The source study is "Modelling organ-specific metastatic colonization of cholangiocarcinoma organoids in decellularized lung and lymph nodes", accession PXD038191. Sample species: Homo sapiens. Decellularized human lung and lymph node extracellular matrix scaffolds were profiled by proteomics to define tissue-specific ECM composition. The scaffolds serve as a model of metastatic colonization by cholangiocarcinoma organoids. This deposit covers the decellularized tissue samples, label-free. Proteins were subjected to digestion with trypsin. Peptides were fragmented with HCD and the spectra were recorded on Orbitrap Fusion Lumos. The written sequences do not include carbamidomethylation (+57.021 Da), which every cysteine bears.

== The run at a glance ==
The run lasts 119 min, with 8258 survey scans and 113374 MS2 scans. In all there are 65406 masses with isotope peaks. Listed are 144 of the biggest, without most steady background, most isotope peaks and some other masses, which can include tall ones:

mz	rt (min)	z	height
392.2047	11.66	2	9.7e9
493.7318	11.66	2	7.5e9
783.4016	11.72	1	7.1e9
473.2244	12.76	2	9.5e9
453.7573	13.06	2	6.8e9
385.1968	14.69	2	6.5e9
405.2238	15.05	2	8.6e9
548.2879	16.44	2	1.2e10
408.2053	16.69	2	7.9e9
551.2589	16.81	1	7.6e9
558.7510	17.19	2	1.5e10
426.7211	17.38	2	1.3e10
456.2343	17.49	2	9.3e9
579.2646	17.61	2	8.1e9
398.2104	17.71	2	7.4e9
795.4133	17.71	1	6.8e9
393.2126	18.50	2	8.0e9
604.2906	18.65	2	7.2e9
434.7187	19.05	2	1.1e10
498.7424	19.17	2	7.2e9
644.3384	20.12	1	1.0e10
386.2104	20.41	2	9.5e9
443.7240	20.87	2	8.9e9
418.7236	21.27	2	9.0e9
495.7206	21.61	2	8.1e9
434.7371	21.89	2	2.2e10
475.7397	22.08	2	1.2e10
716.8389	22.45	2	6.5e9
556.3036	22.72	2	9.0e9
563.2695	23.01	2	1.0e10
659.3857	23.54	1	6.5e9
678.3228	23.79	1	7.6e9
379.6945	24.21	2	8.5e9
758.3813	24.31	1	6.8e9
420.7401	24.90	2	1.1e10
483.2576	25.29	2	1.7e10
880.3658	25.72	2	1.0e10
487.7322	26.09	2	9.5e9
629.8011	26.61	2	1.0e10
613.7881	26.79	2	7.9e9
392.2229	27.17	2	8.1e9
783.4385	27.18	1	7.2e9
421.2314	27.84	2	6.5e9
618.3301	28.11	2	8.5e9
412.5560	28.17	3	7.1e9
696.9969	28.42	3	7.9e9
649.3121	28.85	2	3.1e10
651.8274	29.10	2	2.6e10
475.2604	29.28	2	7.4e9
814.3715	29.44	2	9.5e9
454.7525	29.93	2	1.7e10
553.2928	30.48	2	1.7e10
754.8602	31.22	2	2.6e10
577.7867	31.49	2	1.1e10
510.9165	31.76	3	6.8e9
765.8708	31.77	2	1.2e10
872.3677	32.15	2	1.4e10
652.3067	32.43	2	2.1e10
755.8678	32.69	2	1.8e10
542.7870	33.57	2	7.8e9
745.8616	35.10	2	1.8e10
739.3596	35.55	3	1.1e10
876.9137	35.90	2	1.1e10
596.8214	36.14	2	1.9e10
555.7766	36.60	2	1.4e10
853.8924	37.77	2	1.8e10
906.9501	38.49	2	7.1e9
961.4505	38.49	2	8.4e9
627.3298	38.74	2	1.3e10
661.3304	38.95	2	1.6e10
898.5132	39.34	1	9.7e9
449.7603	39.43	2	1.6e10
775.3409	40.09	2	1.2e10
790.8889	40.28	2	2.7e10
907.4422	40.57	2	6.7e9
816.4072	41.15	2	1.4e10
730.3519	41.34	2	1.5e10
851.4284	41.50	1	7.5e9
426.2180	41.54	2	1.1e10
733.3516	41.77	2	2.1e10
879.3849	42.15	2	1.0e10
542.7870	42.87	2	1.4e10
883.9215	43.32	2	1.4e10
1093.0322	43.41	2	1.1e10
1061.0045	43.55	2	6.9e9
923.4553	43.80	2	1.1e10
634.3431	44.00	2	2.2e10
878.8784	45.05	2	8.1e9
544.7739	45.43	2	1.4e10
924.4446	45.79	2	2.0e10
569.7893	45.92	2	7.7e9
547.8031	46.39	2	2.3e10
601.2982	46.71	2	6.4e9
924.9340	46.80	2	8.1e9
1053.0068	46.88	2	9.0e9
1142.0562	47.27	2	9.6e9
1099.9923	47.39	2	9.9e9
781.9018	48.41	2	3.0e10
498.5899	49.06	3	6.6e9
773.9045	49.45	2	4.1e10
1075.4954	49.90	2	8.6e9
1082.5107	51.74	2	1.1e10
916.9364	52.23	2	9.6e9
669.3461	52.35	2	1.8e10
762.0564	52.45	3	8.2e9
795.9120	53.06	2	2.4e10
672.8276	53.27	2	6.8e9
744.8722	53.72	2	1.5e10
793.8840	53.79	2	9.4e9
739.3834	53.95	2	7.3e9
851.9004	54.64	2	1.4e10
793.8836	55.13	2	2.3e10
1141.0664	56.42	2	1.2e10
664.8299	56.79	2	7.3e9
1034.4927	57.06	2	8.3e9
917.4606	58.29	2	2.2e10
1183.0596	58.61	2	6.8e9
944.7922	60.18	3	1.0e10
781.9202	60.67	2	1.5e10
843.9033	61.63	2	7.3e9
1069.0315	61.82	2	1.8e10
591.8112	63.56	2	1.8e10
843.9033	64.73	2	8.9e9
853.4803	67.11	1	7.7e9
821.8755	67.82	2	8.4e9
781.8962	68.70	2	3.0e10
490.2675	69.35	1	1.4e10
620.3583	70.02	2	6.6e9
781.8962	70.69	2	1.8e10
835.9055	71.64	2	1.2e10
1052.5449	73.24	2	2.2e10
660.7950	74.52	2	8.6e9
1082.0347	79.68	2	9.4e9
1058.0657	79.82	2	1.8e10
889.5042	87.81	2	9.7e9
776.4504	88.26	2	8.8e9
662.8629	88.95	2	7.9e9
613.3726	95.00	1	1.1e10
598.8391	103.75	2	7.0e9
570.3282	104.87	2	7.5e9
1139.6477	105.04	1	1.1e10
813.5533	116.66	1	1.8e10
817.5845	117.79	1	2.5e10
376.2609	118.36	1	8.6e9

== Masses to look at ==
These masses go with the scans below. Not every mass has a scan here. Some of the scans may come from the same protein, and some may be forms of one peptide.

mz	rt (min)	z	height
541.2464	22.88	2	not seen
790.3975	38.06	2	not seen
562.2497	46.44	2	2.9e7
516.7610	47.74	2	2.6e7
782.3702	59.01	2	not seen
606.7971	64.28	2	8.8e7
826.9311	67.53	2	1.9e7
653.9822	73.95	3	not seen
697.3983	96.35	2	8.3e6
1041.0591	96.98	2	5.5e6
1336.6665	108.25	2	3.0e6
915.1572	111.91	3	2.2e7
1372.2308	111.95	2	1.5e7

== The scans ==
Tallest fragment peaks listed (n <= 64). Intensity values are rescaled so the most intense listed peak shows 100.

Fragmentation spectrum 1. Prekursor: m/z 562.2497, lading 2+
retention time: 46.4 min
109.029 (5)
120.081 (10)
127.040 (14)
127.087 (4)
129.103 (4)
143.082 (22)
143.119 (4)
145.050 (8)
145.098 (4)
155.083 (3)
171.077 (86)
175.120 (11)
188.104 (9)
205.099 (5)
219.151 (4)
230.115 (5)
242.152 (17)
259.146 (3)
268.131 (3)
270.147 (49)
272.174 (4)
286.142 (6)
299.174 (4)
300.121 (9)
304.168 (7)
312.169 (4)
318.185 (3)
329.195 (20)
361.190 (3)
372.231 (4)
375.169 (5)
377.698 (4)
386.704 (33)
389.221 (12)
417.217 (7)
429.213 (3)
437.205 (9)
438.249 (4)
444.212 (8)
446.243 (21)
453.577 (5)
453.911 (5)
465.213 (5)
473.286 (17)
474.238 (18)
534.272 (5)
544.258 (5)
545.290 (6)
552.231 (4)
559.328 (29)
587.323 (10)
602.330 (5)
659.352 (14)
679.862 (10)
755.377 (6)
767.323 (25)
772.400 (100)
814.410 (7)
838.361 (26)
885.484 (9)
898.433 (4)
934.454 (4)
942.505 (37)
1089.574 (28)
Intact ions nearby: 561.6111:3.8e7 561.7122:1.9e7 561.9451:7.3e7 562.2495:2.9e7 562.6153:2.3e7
Best hit: GDIASQN(deam)MMR
Reliability: likely
Annotated peaks:
  175.120 y1
  268.131 b3-H2O
  286.142 b3
  437.205 y3
  444.212 b5
  552.231 y4
  767.323 y6
  838.361 y7

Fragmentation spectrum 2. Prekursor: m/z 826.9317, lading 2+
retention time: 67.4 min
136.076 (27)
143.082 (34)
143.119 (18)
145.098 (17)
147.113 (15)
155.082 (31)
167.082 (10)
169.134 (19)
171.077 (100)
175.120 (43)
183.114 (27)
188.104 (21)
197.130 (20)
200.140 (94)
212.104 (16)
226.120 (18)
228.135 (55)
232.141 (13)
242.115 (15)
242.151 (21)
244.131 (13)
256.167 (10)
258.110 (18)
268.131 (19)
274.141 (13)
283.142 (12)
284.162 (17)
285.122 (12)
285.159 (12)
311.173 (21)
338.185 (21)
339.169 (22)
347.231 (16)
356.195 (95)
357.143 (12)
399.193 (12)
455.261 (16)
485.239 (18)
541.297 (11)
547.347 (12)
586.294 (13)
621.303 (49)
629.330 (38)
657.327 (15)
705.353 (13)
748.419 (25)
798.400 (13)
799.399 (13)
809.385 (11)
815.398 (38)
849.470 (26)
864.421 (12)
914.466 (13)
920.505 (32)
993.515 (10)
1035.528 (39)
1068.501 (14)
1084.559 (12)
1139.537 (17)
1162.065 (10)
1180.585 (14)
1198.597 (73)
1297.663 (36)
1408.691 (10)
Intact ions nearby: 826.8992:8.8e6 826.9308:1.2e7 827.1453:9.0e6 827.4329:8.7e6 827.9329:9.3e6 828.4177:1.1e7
Best hit: NLQVYN(deam)ATSNSLTVK
Reliability: near certain
Annotated peaks:
  136.076 Y immonium
  147.113 y1
  200.140 a2
  228.135 b2
  242.151 internal-LQ
  338.185 b3-H2O
  339.169 b3-NH3
  347.231 y3
  356.195 b3
  455.261 b4
  547.347 y5
  748.419 y7
  849.470 y8
  920.505 y9
  1035.528 y10
  1180.585 y11-H2O
  1198.597 y11
  1297.663 y12
  1408.691 y13-NH3

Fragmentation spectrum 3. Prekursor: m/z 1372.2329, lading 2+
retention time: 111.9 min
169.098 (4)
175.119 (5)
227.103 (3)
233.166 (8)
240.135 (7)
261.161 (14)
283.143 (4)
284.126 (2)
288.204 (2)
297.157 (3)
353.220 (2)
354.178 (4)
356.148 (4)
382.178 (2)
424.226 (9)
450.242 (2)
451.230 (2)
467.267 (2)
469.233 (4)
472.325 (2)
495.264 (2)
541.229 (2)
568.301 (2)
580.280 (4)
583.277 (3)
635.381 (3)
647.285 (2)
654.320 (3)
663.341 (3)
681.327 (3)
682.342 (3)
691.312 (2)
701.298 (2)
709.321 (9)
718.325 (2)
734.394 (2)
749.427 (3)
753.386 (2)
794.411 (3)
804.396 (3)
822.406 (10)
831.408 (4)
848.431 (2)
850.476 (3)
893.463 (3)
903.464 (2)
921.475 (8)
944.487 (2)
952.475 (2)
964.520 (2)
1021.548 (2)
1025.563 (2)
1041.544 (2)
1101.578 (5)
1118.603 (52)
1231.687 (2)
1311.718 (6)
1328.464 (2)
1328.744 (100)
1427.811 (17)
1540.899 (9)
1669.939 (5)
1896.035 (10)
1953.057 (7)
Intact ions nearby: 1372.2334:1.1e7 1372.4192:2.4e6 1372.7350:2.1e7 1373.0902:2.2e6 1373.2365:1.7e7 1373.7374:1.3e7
Best hit: LFYAPAAGGPEELVPIPGNTNYAILR
Reliability: near certain
Annotated peaks:
  169.098 internal-AP
  175.119 y1
  227.103 internal-PE
  233.166 a2
  240.135 internal-APA
  261.161 b2
  283.143 internal-AGGP
  284.126 internal-GPE
  288.204 y2
  297.157 internal-PAAG
  354.178 internal-PAAGG
  356.148 internal-PEE
  382.178 internal-FYA
  424.226 b3
  451.230 internal-PAAGGP
  467.267 a4
  469.233 internal-PEEL
  472.325 y4
  495.264 b4
  568.301 internal-PEELV
  635.381 y5
  647.285 internal-PGNTNY
  734.394 b7
  749.427 y6
  848.431 b9
  850.476 y7
  964.520 y8
  1021.548 y9
  1101.578 y10-NH3
  1118.603 y10
  1231.687 y11
  1311.718 y12-NH3
  1328.744 y12
  1427.811 y13
  1540.899 y14
  1669.939 y15
  1896.035 y17
  1953.057 y18

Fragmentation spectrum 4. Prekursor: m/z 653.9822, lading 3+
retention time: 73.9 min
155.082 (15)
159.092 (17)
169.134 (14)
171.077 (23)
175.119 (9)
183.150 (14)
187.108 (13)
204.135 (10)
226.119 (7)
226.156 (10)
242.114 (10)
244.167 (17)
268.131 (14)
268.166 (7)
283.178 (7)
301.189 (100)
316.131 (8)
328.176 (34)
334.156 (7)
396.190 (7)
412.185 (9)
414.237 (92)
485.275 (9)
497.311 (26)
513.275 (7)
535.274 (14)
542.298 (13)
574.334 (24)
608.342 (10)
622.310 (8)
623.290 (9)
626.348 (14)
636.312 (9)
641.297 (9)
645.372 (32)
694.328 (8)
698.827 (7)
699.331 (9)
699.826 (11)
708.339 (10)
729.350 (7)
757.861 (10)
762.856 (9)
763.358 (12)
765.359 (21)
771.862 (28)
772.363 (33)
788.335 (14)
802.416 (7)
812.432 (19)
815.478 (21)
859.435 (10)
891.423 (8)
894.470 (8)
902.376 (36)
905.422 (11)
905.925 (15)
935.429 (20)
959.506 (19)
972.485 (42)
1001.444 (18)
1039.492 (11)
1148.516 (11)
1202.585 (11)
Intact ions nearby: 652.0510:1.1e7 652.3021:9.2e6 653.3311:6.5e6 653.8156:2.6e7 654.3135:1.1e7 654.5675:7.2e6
Best hit: DVTHSTM(ox)NVFWEPVPGK
Reliability: near certain
Annotated peaks:
  159.092 W immonium
  187.108 a2
  204.135 y2
  283.178 y3-H2O
  301.189 y3
  497.311 y5
  608.342 y6-H2O
  623.290 b6-H2O
  626.348 y6
  641.297 b6
  788.335 b7
  812.432 y7
  902.376 b8
  959.506 y8
  1001.444 b9
  1148.516 b10

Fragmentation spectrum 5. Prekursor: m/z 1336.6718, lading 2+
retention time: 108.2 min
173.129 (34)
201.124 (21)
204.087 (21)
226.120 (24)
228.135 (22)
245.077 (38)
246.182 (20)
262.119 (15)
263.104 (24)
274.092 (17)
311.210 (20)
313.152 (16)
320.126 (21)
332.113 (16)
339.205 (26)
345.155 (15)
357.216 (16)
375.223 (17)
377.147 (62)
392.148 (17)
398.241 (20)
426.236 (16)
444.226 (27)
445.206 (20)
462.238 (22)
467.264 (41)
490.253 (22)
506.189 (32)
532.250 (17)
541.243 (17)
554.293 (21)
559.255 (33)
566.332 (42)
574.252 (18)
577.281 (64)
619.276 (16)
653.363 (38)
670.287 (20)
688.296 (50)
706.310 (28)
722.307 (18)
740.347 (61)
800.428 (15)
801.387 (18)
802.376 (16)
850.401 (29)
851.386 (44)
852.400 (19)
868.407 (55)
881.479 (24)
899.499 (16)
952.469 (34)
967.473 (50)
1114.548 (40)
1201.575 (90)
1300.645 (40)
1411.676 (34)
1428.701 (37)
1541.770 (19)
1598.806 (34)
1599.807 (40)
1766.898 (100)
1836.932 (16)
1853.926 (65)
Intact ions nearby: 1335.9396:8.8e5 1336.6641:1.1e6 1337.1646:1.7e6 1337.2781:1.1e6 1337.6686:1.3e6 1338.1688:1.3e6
Best hit: TVGGFDEISPAGIQVSFVQYSDEVK
Reliability: very likely
Annotated peaks:
  173.129 a2
  201.124 b2
  226.120 internal-PAG
  228.135 internal-QV
  245.077 internal-DE
  246.182 y2
  262.119 internal-GGF
  263.104 internal-FD
  313.152 internal-SPAG
  320.126 internal-GFD
  339.205 internal-PAGI
  357.216 y3-H2O
  375.223 y3
  377.147 internal-GGFD
  392.148 internal-FDE
  398.241 internal-GIQV
  444.226 b5-H2O
  462.238 b5
  467.264 internal-PAGIQ
  490.253 y4
  559.255 b6-H2O
  566.332 internal-PAGIQV
  577.281 y5
  688.296 b7-H2O
  706.310 b7
  740.347 y6
  801.387 b8-H2O
  850.401 y7-H2O
  851.386 y7-NH3
  868.407 y7
  967.473 y8
  1114.548 y9
  1201.575 y10
  1300.645 y11
  1411.676 y12-NH3
  1428.701 y12
  1541.770 y13
  1598.806 y14
  1599.807 y14 iso1
  1766.898 y16
  1853.926 y17

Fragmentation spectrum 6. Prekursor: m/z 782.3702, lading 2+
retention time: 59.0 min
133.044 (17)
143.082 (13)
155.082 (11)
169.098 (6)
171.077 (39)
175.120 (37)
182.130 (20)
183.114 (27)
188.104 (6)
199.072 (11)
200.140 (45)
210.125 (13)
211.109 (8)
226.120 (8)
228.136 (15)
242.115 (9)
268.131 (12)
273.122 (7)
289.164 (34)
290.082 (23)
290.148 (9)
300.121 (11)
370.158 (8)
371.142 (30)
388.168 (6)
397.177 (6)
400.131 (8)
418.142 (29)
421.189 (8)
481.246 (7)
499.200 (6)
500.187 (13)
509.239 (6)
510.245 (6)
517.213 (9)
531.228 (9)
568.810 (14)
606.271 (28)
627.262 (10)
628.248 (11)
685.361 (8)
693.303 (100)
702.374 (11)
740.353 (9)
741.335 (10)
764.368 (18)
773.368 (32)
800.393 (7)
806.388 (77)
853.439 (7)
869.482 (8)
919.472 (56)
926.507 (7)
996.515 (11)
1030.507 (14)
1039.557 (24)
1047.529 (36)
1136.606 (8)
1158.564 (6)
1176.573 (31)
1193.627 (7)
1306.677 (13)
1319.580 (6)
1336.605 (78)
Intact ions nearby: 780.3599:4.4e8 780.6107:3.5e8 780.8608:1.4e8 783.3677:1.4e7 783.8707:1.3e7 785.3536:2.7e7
Best hit: QVCEQLISGQMN(deam)R
Reliability: near certain
Annotated peaks:
  133.044 C(cam) immonium
  175.120 y1
  200.140 a2
  210.125 b2-H2O
  211.109 b2-NH3
  228.136 b2
  273.122 y2-NH3
  290.082 internal-CE
  290.148 y2
  370.158 b3-H2O
  371.142 b3-NH3
  388.168 b3
  400.131 internal-CEQ-H2O
  418.142 internal-CEQ
  421.189 y3
  499.200 b4-H2O
  500.187 b4-NH3
  517.213 b4
  531.228 internal-CEQL
  606.271 y5
  627.262 b5-H2O
  628.248 b5-NH3
  693.303 y6
  741.335 b6-NH3
  773.368 precursor-H2O++
  806.388 y7
  919.472 y8
  1030.507 y9-NH3
  1047.529 y9
  1158.564 y10-H2O
  1176.573 y10
  1319.580 y11-NH3
  1336.605 y11

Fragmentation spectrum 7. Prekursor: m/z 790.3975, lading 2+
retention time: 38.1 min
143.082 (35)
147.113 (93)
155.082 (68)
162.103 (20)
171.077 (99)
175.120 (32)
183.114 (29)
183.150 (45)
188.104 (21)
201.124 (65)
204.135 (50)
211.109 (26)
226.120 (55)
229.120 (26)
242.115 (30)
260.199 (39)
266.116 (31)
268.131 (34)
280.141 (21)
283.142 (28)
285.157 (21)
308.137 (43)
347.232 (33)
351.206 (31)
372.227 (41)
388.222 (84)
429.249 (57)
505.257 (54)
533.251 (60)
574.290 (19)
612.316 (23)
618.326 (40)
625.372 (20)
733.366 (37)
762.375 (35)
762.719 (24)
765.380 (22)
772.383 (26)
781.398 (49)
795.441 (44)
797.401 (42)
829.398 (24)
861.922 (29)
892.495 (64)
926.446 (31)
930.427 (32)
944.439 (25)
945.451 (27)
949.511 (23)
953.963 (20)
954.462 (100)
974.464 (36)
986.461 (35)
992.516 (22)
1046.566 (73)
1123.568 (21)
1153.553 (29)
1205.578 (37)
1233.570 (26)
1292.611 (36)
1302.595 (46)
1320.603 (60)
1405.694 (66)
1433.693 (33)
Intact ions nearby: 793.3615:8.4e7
Best hit: EVEVDRSETSTSLK
Reliability: very likely
Annotated peaks:
  147.113 y1
  201.124 a2
  211.109 b2-H2O
  229.120 b2
  260.199 y2
  347.232 y3
  781.398 precursor-H2O++
  944.439 b8
  945.451 b8 iso1
  1123.568 y10
  1205.578 a11
  1233.570 b11
  1292.611 a12
  1302.595 b12-H2O
  1320.603 b12
  1405.694 a13
  1433.693 b13

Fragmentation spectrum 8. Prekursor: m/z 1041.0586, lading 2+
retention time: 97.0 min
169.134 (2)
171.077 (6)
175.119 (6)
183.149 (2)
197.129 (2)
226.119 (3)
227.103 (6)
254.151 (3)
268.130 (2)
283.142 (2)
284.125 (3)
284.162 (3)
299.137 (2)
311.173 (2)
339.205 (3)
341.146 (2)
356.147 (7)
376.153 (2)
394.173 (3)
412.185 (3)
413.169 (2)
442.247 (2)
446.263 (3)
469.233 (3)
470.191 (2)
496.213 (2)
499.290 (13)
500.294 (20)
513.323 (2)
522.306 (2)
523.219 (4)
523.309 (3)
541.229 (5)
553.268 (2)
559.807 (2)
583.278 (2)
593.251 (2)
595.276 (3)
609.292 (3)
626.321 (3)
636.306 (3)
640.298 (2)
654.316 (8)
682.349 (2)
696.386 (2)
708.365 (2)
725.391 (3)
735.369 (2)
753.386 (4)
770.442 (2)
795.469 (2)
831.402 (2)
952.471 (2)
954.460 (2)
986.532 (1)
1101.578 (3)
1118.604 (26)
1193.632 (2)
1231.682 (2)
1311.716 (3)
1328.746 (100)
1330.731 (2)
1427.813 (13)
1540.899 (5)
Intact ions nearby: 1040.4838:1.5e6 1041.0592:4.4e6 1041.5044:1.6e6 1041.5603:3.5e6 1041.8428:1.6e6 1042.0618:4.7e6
Against scan 3, the neutral mass is about 662.35 Da lighter. Recurring here: that scan's y1, y10, y11, y12, y13 and y14.
Best hit: AGGPEELVPIPGNTNYAILR
Reliability: very likely
Annotated peaks:
  169.134 internal-VP-CO
  175.119 y1
  197.129 internal-VP
  227.103 internal-PE
  283.142 b4
  284.125 internal-GPE
  341.146 internal-GGPE
  356.147 internal-PEE
  394.173 b5-H2O
  412.185 b5
  413.169 internal-GPEE
  469.233 internal-PEEL
  523.219 b6-H2O
  541.229 b6
  559.807 y10++
  626.321 a7
  636.306 b7-H2O
  654.316 b7
  725.391 a8
  735.369 b8-H2O
  753.386 b8
  1101.578 y10-NH3
  1118.604 y10
  1231.682 y11
  1311.716 y12-NH3
  1328.746 y12
  1427.813 y13
  1540.899 y14

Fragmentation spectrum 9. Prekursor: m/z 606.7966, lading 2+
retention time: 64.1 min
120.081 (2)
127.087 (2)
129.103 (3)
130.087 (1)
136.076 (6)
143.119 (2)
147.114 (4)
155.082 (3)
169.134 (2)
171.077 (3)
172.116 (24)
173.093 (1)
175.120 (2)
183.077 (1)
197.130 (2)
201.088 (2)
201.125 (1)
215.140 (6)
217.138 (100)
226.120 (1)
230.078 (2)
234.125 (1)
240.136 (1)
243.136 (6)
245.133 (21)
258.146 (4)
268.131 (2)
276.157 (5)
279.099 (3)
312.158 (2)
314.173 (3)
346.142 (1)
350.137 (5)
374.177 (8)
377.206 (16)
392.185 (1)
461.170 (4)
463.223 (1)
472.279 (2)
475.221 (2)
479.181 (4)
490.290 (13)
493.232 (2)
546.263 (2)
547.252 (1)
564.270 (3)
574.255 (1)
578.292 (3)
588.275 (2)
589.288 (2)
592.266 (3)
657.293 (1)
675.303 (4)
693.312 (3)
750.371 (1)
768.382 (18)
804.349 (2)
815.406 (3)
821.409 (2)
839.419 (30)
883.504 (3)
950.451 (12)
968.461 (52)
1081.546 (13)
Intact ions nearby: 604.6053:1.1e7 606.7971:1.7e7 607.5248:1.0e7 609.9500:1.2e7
Best hit: MLEAYN(deam)LTEK
Reliability: near certain
Annotated peaks:
  129.103 y1-H2O
  130.087 y1-NH3
  136.076 Y immonium
  147.114 y1
  173.093 internal-EA-CO
  183.077 internal-EA-H2O
  197.130 internal-LT-H2O
  201.088 internal-EA
  215.140 internal-LT
  217.138 a2
  243.136 internal-LE
  245.133 b2
  258.146 y2-H2O
  276.157 y2
  279.099 internal-YN(deam)
  314.173 internal-LEA
  350.137 internal-AYN(deam)
  374.177 b3
  377.206 y3
  392.185 internal-YN(deam)L
  463.223 internal-AYN(deam)L
  472.279 y4-H2O
  479.181 internal-EAYN(deam)
  490.290 y4
  493.232 internal-YN(deam)LT
  750.371 y6-H2O
  768.382 y6
  821.409 y7-H2O
  839.419 y7
  950.451 y8-H2O
  968.461 y8
  1081.546 y9

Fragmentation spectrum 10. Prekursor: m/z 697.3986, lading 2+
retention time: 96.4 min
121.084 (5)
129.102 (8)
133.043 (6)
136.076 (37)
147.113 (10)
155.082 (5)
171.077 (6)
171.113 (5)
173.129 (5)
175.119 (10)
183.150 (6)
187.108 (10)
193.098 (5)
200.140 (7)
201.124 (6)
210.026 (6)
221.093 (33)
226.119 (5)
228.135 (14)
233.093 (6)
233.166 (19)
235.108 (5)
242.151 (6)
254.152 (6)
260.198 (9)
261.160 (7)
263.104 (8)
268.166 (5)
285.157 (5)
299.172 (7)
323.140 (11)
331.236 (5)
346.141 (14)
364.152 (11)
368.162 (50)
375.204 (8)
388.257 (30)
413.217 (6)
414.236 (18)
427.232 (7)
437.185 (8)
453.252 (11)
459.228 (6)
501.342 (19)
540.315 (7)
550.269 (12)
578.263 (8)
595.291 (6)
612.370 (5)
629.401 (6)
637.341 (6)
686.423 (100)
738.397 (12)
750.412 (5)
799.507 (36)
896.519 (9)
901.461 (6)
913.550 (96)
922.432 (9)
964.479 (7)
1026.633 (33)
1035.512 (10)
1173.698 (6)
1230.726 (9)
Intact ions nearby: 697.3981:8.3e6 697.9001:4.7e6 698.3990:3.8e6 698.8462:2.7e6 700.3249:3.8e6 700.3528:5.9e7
Best hit: YGFINIGQIGALK
Reliability: near certain
Annotated peaks:
  129.102 y1-H2O
  136.076 Y immonium
  147.113 y1
  171.113 internal-IG
  193.098 a2
  200.140 internal-IN-CO
  221.093 b2
  228.135 internal-IN
  233.166 internal-FI-CO
  242.151 internal-QI
  260.198 y2
  261.160 internal-FI
  285.157 internal-NIG
  299.172 internal-IGQ
  331.236 y3
  368.162 b3
  375.204 internal-FIN
  388.257 y4
  413.217 internal-NIGQ
  501.342 y5
  578.263 b5-NH3
  595.291 b5
  612.370 y6-NH3
  629.401 y6
  686.423 y7
  799.507 y8
  896.519 y9-NH3
  913.550 y9
  1026.633 y10
  1173.698 y11
  1230.726 y12

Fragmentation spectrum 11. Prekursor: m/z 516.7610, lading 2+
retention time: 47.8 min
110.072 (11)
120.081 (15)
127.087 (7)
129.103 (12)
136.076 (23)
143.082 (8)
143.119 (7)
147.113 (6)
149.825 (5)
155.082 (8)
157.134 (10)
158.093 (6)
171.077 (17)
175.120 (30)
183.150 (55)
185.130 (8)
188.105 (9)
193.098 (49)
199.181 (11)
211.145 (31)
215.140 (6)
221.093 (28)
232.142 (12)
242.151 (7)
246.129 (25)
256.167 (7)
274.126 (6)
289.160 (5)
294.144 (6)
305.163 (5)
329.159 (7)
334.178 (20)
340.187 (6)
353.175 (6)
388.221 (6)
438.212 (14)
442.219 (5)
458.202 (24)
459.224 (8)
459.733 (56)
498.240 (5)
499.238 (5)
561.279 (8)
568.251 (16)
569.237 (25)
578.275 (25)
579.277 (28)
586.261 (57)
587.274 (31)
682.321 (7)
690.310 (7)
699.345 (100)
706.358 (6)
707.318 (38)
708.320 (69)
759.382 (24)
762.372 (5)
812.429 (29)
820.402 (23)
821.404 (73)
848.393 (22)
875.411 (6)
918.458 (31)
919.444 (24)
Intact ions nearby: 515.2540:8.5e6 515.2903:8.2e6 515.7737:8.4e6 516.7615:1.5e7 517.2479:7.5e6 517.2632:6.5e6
Best hit: IAGGFPEAN(deam)R
Reliability: likely
Other possibilities: GRGRCVDGR [long shot]
Annotated peaks (top candidate):
  120.081 F immonium
  157.134 a2
  158.093 y1-NH3
  175.120 y1
  185.130 b2
  242.151 b3
  294.144 y5++
  848.393 y8

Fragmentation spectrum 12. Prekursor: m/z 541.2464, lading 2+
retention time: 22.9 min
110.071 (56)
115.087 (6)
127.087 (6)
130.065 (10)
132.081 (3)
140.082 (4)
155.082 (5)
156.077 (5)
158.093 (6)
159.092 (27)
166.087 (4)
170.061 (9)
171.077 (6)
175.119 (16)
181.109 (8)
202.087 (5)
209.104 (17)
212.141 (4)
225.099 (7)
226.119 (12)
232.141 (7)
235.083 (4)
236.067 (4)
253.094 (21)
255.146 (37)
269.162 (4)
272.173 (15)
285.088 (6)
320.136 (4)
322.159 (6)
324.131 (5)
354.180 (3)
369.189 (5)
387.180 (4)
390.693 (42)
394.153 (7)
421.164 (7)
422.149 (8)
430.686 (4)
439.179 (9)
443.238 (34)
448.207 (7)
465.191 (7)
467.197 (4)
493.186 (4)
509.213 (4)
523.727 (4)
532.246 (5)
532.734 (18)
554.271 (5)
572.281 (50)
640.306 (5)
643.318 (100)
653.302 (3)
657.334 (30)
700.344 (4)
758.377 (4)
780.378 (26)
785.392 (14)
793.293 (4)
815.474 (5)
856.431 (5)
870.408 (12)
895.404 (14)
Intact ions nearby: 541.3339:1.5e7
Best hit: WDHAEGNPR
Reliability: near certain
Annotated peaks:
  110.071 H immonium
  158.093 y1-NH3
  159.092 W immonium
  175.119 y1
  181.109 internal-HA-CO
  209.104 internal-HA
  225.099 internal-DH-CO
  253.094 internal-DH
  255.146 y2-NH3
  272.173 y2
  322.159 y6++
  324.131 internal-DHA
  369.189 y3-NH3
  390.693 y7++
  421.164 b3-H2O
  443.238 y4
  448.207 y8++
  532.246 precursor-H2O++
  532.734 precursor-NH3++
  554.271 y5-H2O
  572.281 y5
  643.318 y6
  780.378 y7
  793.293 b7-NH3
  895.404 y8

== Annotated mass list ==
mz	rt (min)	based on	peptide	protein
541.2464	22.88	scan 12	WDHAEGNPR	COL12A1
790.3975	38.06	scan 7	EVEVDRSETSTSLK	COL12A1
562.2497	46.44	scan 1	GDIASQN(deam)MMR (uncertain)	COL12A1, if the peptide is right
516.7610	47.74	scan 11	IAGGFPEAN(deam)R (uncertain)	PCSK5, if the peptide is right
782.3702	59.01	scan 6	QVCEQLISGQMN(deam)R	COL12A1
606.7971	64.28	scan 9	MLEAYN(deam)LTEK	COL12A1
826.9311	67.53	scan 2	NLQVYN(deam)ATSNSLTVK	COL12A1
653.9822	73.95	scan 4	DVTHSTM(ox)NVFWEPVPGK	COL12A1
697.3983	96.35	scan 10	YGFINIGQIGALK	PCSK5
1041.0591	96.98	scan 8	AGGPEELVPIPGNTNYAILR	COL12A1
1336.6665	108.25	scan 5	TVGGFDEISPAGIQVSFVQYSDEVK	COL12A1
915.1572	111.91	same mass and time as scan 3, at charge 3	LFYAPAAGGPEELVPIPGNTNYAILR	COL12A1
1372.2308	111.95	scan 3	LFYAPAAGGPEELVPIPGNTNYAILR	COL12A1

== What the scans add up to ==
- Scans 2, 3, 4, 5, 6, 7, 8, 9 and 12: 9 peptides of Collagen alpha-1(XII) chain (COL12A1, Q99715). These scans cover residues 1576-1592, 1609-1622, 1758-1772, 1864-1872, 1876-1901, 2349-2373, 2523-2532 and 2910-2922 of its 3063 residues. Scan 1 may belong here too.